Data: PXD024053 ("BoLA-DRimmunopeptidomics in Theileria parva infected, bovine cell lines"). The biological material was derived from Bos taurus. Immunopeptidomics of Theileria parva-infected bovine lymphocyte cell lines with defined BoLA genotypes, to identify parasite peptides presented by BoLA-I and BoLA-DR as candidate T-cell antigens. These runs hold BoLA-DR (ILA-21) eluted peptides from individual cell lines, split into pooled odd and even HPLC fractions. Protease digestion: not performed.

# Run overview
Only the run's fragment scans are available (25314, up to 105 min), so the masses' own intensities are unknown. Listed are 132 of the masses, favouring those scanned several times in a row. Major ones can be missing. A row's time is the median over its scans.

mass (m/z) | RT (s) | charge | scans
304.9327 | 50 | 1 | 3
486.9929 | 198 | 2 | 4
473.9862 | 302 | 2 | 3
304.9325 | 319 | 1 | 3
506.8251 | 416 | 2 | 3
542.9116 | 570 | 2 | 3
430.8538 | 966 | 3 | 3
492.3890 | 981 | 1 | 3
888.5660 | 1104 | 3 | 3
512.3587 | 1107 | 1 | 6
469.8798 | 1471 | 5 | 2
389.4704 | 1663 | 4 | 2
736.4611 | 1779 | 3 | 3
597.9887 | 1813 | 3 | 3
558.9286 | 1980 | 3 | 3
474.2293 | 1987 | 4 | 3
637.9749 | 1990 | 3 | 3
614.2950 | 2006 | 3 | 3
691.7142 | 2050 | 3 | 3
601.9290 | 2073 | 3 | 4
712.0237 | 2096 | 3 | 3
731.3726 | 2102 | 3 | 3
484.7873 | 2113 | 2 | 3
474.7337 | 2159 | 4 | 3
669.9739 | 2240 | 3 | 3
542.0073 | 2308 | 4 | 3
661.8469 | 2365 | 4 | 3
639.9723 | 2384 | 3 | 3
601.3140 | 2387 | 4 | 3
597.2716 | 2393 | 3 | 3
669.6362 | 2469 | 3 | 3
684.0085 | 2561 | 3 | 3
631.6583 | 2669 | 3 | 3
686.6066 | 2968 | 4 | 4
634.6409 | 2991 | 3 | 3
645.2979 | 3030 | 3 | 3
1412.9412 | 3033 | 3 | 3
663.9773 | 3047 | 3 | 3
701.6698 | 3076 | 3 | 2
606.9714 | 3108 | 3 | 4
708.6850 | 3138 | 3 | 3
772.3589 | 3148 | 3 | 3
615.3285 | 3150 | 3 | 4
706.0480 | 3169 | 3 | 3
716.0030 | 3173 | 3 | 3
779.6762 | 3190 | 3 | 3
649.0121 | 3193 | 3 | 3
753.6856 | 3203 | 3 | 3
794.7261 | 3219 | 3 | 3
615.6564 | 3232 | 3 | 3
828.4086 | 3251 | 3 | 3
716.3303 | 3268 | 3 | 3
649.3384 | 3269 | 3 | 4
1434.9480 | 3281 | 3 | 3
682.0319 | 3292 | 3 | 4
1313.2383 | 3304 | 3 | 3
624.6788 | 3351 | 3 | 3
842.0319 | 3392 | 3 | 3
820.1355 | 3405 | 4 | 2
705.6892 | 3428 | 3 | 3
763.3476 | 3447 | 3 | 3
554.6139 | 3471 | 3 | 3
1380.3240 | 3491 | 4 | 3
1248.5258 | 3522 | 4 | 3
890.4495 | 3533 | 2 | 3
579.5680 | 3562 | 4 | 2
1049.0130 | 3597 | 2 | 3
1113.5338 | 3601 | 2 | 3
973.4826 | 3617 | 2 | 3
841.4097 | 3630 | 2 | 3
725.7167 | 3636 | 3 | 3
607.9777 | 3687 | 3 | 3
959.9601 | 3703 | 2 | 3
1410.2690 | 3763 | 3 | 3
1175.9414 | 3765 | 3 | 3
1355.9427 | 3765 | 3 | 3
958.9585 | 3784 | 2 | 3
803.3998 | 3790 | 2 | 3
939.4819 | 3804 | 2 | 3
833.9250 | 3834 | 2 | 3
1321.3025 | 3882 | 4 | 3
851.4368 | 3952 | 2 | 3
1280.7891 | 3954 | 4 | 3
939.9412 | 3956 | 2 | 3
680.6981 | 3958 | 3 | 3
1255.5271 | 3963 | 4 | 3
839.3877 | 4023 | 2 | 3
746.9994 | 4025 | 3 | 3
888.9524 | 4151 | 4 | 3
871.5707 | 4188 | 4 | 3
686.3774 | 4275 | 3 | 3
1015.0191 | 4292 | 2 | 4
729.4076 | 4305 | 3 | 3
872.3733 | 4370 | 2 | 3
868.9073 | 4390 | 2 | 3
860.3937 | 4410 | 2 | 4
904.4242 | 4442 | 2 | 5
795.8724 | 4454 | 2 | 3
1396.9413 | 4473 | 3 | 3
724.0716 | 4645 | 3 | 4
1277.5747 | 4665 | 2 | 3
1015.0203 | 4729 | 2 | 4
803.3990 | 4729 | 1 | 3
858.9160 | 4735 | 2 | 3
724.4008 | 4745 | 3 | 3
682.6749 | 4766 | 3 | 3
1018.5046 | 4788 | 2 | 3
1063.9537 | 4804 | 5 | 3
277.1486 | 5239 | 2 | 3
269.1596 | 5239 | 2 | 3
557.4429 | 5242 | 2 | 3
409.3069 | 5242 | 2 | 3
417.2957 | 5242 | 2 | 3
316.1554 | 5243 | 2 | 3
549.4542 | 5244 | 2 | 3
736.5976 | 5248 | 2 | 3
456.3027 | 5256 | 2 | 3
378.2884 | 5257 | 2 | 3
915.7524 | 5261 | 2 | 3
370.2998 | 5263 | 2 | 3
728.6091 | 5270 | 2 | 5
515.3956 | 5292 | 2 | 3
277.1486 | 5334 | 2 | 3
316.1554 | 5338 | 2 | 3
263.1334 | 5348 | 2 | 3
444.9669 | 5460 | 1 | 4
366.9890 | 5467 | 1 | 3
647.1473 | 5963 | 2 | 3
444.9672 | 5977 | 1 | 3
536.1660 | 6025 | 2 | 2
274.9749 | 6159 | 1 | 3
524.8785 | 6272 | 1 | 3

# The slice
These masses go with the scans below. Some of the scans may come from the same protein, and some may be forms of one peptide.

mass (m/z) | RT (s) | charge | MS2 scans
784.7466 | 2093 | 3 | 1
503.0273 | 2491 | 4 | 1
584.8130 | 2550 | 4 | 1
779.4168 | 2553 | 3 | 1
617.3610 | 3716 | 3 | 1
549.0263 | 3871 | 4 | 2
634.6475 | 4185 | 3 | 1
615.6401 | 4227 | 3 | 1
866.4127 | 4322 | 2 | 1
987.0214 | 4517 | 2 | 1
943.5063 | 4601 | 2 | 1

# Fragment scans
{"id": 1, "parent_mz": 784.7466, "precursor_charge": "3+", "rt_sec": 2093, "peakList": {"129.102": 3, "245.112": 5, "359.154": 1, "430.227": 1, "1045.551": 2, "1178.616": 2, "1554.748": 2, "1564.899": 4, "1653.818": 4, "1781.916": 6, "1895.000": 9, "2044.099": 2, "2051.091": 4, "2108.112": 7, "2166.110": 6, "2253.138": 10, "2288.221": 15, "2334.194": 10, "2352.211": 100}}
Leading candidate: VSDGVIKVFNDM[Oxidation]KVRKSSTPE
Estimated probability: 99%
Also possible: n/a
Marked peaks: 2352.211 (precursor); 2253.138 (y20); 1895.000 (y16); 2108.112 (b19); 1781.916 (y15); 2166.110 (y19); 245.112 (y2); 1653.818 (y14); 2051.091 (y18); 1045.551 (b19-H2O++); 2044.099 (b19-CH4SO); 1554.748 (y13); 1178.616 (y10); 359.154 (b4)

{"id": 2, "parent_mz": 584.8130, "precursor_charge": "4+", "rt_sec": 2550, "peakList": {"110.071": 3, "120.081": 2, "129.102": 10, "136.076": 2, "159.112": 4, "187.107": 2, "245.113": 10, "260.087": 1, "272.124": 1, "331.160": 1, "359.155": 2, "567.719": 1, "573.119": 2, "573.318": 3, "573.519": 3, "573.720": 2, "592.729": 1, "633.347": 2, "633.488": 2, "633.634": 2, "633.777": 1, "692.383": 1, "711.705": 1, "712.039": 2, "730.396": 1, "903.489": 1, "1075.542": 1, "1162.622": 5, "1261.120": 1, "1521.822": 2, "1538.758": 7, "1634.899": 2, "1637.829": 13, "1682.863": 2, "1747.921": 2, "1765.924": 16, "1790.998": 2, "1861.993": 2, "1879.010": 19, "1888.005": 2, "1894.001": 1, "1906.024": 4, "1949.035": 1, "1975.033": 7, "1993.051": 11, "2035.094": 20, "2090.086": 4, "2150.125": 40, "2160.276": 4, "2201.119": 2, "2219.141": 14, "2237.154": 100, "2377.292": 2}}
Relative to scan 1, this peptide measures about 16.00 Da lighter. Recurring here: that scan's b4 and y2. Moved by the same mass: that scan's y10 to 1162.622, y13 to 1538.758, y14 to 1637.829, y15 to 1765.924, y16 to 1879.010.
Leading candidate: VSDGVIKVFNDMKVRKSSTPE
Estimated probability: 99%
Also possible: n/a
Marked peaks: 2237.154 (y20); 2150.125 (y19); 2035.094 (y18); 1879.010 (y16); 1765.924 (y15); 2219.141 (y20-H2O); 1637.829 (y14); 245.113 (y2); 1538.758 (y13); 1162.622 (y10); 159.112 (a2); 359.155 (b4); 187.107 (b2); 120.081 (imm F); 1747.921 (y15-H2O); 1861.993 (y16-NH3); 331.160 (a4); 260.087 (int. SDG); 903.489 (y8); 272.124 (int. DGV); 730.396 (b20+++)

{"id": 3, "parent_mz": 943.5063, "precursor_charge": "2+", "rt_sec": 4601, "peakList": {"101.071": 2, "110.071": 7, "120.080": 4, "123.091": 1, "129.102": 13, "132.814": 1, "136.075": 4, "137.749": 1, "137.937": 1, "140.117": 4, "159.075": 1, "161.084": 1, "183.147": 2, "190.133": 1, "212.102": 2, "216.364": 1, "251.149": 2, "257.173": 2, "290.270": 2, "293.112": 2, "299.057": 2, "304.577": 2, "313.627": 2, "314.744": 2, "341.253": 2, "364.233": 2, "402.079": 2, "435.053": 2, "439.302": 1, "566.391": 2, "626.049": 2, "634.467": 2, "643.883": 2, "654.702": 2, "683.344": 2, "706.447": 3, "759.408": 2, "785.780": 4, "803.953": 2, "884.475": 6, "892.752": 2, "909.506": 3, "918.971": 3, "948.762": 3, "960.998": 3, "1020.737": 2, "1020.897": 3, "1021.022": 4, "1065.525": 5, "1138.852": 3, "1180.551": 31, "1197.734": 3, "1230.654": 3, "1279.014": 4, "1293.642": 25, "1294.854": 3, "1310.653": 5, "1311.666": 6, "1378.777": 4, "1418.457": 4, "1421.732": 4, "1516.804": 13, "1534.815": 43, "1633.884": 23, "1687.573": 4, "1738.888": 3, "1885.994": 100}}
Leading candidate: [Gln->pyro-Glu]-QARQLENELDLKLVSF
Estimated probability: 90%
Also possible: n/a
Marked peaks: 1885.994 (precursor); 1534.815 (b13); 1180.551 (b10); 1293.642 (b11); 1633.884 (b14); 1516.804 (b13-H2O); 1065.525 (b9); 120.080 (imm F); 1421.732 (b12); 706.447 (y6); 341.253 (int. KLV); 101.071 (imm Q)

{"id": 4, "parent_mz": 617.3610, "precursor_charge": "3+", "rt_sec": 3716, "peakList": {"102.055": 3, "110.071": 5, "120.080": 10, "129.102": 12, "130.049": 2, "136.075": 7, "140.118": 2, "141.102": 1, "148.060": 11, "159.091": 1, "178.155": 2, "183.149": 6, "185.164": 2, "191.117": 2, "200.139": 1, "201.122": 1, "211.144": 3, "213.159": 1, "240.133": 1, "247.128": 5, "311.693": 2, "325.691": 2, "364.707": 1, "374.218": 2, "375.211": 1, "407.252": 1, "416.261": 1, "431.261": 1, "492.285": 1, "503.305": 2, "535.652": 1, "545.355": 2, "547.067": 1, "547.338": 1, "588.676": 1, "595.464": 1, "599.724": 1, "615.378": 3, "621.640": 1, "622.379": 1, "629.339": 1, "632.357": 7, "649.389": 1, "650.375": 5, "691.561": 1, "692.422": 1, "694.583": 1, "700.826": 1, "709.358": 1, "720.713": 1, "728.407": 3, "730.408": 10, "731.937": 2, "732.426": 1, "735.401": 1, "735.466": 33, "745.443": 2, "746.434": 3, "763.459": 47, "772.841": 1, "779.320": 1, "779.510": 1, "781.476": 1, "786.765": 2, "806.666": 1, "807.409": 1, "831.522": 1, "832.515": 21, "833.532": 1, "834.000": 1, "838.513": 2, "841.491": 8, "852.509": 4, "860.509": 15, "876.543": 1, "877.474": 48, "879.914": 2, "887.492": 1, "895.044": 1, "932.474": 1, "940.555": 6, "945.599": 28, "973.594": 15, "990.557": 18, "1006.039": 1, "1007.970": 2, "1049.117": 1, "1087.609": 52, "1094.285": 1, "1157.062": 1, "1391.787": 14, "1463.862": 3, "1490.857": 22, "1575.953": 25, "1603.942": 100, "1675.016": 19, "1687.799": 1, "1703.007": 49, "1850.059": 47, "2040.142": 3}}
Leading candidate: AFRKFLPLFDRVLVE
Estimated probability: 99%
Also possible: n/a
Marked peaks: 1603.942 (b13); 1087.609 (y9); 1703.007 (b14); 877.474 (y7); 1850.059 (precursor); 763.459 (b6); 735.466 (a6); 945.599 (a8); 1575.953 (a13); 1490.857 (b12); 832.515 (a7); 1675.016 (a14); 990.557 (y8); 860.509 (b7); 973.594 (b8); 1391.787 (b11); 148.060 (y1); 730.408 (y6); 120.080 (imm F); 183.149 (int. LP-CO); 247.128 (y2); 650.375 (b5); 615.378 (y5); 728.407 (int. PLFDRV); 211.144 (int. LP); 746.434 (b6-NH3); 102.055 (imm E); 503.305 (b4); 130.049 (y1-H2O); 325.691 (b5++); 191.117 (a2); 745.443 (b6-H2O); 185.164 (int. VL-CO); 545.355 (int. RKFL); 622.379 (a5); 213.159 (int. VL); 375.211 (b3); 629.339 (int. PLFDR)

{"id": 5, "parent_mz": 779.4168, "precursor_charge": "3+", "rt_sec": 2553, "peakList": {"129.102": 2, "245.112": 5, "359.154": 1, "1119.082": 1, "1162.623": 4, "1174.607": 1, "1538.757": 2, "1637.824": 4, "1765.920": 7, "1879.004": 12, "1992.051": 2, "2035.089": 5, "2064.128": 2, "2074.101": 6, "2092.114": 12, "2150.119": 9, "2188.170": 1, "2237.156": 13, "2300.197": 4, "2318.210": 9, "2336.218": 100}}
The same neutral mass as scan 2, at another charge and at about the same time. Shared peaks include scan 2's y10, y13, y14, y15, y16, y18, y19 and y20.
Leading candidate: VSDGVIKVFNDMKVRKSSTPE
Estimated probability: 99%
Also possible: n/a
Marked peaks: 2336.218 (precursor); 2237.156 (y20); 2092.114 (b19); 1879.004 (y16); 2150.119 (y19); 1765.920 (y15); 2074.101 (b19-H2O); 2035.089 (y18); 245.112 (y2); 1637.824 (y14); 1162.623 (y10); 1538.757 (y13); 2064.128 (a19); 359.154 (b4); 1119.082 (y20++); 1174.607 (b11)

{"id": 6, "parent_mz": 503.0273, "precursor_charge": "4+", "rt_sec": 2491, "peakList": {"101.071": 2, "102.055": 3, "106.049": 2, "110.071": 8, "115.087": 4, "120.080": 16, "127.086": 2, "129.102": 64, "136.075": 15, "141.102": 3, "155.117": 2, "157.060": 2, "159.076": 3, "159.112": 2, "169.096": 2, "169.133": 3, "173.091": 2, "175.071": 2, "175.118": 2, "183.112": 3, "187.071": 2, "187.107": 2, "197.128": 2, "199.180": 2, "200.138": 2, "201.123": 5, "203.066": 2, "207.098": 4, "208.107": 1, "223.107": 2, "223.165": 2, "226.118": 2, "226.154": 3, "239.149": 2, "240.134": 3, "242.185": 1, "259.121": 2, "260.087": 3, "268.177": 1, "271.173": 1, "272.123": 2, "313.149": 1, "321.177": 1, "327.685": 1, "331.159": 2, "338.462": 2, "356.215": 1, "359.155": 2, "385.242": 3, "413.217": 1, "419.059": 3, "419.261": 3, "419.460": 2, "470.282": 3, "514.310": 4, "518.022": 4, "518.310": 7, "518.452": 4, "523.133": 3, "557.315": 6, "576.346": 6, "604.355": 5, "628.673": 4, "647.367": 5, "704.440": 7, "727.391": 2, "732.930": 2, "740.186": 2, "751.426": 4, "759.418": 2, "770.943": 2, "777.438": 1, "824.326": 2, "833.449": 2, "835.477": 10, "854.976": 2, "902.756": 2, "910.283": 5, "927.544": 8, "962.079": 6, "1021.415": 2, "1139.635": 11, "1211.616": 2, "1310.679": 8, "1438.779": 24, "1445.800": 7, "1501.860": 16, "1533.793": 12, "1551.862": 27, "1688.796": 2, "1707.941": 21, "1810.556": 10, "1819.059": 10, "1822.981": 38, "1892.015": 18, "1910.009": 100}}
Against scan 2, the neutral mass is about 327.14 Da lighter. The peaks in common include scan 2's b2 and b4. Shifted by that mass: that scan's y8 to 576.346 (y5 here), y10 to 835.477 (y7 here), y13 to 1211.616 (y10 here), y14 to 1310.679 (y11 here), y15 to 1438.779 (y12 here).
Leading candidate: VSDGVIKVFNDMKVRKSS
Estimated probability: 99%
Also possible: n/a
Marked peaks: 1910.009 (y17); 1822.981 (y16); 1551.862 (y13); 1438.779 (y12); 1707.941 (y15); 1892.015 (y17-H2O); 120.080 (imm F); 835.477 (y7); 1310.679 (y11); 704.440 (y6); 576.346 (y5); 260.087 (int. SDG); 159.112 (a2); 169.096 (b2-H2O); 187.107 (b2); 106.049 (y1); 175.071 (y2-H2O); 1211.616 (y10); 359.155 (b4); 331.159 (a4); 203.066 (int. SD); 272.123 (int. DGV); 242.185 (int. IK); 321.177 (y3)

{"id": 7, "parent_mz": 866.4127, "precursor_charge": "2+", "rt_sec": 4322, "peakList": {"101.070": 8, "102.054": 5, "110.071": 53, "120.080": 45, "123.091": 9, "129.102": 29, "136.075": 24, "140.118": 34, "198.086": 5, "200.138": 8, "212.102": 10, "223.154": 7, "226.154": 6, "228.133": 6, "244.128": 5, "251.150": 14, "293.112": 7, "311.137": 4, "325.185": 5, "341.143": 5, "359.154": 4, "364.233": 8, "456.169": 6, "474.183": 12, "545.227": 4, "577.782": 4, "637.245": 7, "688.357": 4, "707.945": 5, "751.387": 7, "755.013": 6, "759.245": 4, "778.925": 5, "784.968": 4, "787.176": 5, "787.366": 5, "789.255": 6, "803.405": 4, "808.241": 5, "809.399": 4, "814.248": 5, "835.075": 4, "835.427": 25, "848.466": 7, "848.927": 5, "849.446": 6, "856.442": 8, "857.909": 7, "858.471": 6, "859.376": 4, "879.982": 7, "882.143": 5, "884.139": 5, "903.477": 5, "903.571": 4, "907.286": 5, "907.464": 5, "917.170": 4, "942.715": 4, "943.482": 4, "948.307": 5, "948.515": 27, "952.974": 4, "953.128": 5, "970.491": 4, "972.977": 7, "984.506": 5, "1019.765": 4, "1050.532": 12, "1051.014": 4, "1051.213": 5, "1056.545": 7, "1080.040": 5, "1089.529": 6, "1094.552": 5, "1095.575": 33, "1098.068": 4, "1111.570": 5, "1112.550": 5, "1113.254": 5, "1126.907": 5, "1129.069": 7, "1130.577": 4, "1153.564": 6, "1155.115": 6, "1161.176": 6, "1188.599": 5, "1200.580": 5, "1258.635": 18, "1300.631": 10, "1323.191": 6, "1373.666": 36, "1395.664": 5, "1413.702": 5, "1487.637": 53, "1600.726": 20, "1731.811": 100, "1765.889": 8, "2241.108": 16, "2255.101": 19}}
Leading candidate: DDKDYFLFRDGDIL
Estimated probability: 99%
Also possible: n/a
Marked peaks: 1731.811 (precursor); 1487.637 (b12); 120.080 (imm F); 1373.666 (y11); 1095.575 (y9); 948.515 (y8); 835.427 (y7); 136.075 (imm Y); 1600.726 (b13); 1258.635 (y10); 474.183 (b4); 751.387 (y12++); 857.909 (precursor-NH3++); 637.245 (b5); 456.169 (b4-H2O); 341.143 (b3-H2O); 1200.580 (b9); 359.154 (b3); 688.357 (y6)

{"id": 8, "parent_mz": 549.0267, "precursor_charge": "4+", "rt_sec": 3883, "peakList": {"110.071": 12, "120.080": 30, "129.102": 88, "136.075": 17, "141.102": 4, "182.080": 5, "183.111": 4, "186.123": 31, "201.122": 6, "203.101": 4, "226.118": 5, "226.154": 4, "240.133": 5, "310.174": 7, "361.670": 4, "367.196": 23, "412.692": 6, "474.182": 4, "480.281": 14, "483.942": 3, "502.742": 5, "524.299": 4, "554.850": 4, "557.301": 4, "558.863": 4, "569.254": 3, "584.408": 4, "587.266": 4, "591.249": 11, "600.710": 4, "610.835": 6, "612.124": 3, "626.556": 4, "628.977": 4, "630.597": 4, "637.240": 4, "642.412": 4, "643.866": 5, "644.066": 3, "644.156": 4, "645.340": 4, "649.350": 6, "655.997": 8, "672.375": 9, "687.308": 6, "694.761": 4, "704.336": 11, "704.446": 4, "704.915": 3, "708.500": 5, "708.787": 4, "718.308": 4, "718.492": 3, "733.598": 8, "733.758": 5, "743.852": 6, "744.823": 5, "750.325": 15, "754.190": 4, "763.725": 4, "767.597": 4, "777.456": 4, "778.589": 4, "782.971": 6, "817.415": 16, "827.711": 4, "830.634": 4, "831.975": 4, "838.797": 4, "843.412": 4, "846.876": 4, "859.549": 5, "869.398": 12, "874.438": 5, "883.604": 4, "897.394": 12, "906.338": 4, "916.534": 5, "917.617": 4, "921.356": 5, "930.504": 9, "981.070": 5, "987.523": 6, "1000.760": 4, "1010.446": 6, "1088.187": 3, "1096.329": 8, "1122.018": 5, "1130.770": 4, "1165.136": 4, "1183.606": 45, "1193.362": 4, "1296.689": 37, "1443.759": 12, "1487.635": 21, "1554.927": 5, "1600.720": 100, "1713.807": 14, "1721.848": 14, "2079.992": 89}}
Leading candidate: LDDKDYFLFRDGDILGKY
Estimated probability: 99%
Also possible: n/a
Marked peaks: 1600.720 (b13); 2079.992 (y17); 1183.606 (y10); 1296.689 (y11); 186.123 (int. GK); 120.080 (imm F); 367.196 (y3); 136.075 (imm Y); 750.325 (b6); 1721.848 (y14); 480.281 (y4); 1713.807 (b14); 897.394 (b7); 1443.759 (y12); 869.398 (a7); 310.174 (y2); 201.122 (a2); 182.080 (y1); 587.266 (b5); 474.182 (int. DDKD); 569.254 (b5-H2O)

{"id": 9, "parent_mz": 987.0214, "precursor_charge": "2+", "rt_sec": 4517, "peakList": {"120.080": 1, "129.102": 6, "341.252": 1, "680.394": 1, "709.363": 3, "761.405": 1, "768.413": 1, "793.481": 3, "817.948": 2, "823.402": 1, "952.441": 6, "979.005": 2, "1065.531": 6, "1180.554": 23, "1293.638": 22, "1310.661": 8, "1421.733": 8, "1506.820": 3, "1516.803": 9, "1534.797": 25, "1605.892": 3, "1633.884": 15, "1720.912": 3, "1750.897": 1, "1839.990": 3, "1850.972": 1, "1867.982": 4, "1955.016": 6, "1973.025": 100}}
Relative to scan 3, the neutral mass is about 87.03 Da heavier. Shared peaks include that scan's b9, b10, b11, b12, b13 and b14. Moved by the same mass: that scan's y6 to 793.481 (y7 here).
Leading candidate: [Gln->pyro-Glu]-QARQLENELDLKLVSFS
Estimated probability: 99%
Also possible: n/a
Marked peaks: 1973.025 (precursor); 1534.797 (b13); 1180.554 (b10); 1293.638 (b11); 1633.884 (b14); 1516.803 (b13-H2O); 1421.733 (b12); 1065.531 (b9); 952.441 (b8); 1867.982 (b16); 1839.990 (a16); 1605.892 (a14); 1720.912 (b15); 709.363 (b6); 1506.820 (a13); 793.481 (y7); 823.402 (b7); 680.394 (y6); 1850.972 (b16-NH3); 341.252 (int. KLV); 120.080 (imm F)

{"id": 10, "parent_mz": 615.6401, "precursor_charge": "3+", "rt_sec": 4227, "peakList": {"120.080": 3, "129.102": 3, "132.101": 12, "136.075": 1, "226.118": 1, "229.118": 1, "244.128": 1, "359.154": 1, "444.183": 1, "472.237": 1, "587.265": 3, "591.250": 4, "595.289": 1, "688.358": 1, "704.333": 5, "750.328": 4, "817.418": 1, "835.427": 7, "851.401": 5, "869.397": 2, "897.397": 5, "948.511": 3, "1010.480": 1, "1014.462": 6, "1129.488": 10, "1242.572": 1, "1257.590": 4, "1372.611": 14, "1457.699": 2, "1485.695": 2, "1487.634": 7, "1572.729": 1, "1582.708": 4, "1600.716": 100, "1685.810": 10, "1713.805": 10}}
Against scan 7, the neutral mass is about 113.09 Da heavier. Recurring here: scan 7's y6, y7 and y8. Moved by the same mass: that scan's b3 to 472.237 (b4 here), b4 to 587.265 (b5 here), b5 to 750.328 (b6 here), b12 to 1600.716 (b13 here), b13 to 1713.805 (b14 here).
Leading candidate: LDDKDYFLFRDGDIL
Estimated probability: 99%
Also possible: n/a
Marked peaks: 1600.716 (b13); 132.101 (y1); 1685.810 (a14); 1713.805 (b14); 835.427 (y7); 897.397 (b7); 1582.708 (b13-H2O); 750.328 (b6); 948.511 (y8); 587.265 (b5); 120.080 (imm F); 869.397 (a7); 1457.699 (a12); 1485.695 (b12); 229.118 (b2); 688.358 (y6); 1010.480 (b8); 817.418 (y7-H2O); 1572.729 (a13); 244.128 (int. DK); 136.075 (imm Y); 359.154 (int. DDK); 472.237 (b4); 444.183 (int. RDGD)

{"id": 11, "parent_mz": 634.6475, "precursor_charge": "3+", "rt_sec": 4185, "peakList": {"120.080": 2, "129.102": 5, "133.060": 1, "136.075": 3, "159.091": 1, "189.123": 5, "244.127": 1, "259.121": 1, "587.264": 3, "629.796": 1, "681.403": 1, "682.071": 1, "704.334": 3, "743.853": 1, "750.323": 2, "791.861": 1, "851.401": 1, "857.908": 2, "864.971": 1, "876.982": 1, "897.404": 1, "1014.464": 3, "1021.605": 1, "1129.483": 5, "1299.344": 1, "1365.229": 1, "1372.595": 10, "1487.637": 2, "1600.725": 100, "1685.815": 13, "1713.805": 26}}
Relative to scan 10, this peptide measures about 57.02 Da heavier. Recurring here: scan 10's b5, b6, b13 and b14. Shifted by that mass: that scan's y1 to 189.123 (y2 here).
Leading candidate: LDDKDYFLFRDGDILG
Estimated probability: 90%
Also possible: n/a
Marked peaks: 1600.725 (b13); 1713.805 (b14); 1685.815 (a14); 189.123 (y2); 136.075 (imm Y); 587.264 (b5); 120.080 (imm F); 750.323 (b6); 791.861 (b13-H2O++); 244.127 (int. DK)

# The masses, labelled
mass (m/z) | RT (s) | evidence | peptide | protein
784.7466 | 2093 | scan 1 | VSDGVIKVFNDM[Oxidation]KVRKSSTPE | CFL1
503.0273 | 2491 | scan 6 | VSDGVIKVFNDMKVRKSS | CFL1
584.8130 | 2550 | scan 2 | VSDGVIKVFNDMKVRKSSTPE | CFL1
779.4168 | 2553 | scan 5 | VSDGVIKVFNDMKVRKSSTPE | CFL1
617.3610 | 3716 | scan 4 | AFRKFLPLFDRVLVE | HSPE1
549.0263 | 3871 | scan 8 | LDDKDYFLFRDGDILGKY | HSPE1
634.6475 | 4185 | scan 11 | LDDKDYFLFRDGDILG | HSPE1
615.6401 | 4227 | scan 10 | LDDKDYFLFRDGDIL | HSPE1
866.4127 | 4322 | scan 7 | DDKDYFLFRDGDIL | HSPE1
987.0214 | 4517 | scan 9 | [Gln->pyro-Glu]-QARQLENELDLKLVSFS | GOSR1
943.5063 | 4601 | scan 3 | [Gln->pyro-Glu]-QARQLENELDLKLVSF | GOSR1

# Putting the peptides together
- Scans 1, 2, 5 and 6: 2 peptides of Cofilin-1 (CFL1, Q5E9F7). These scans cover residues 7-27 of its 166 residues.
- Scans 3 and 9: 2 peptides of Golgi SNAP receptor complex member 1 (GOSR1, Q2TBU3). These scans cover residues 15-31 of its 250 residues.
- Scans 4, 7, 8, 10 and 11: 5 peptides of 10 kDa heat shock protein, mitochondrial (HSPE1, P61603). These scans cover residues 5-19 and 83-100 of its 102 residues.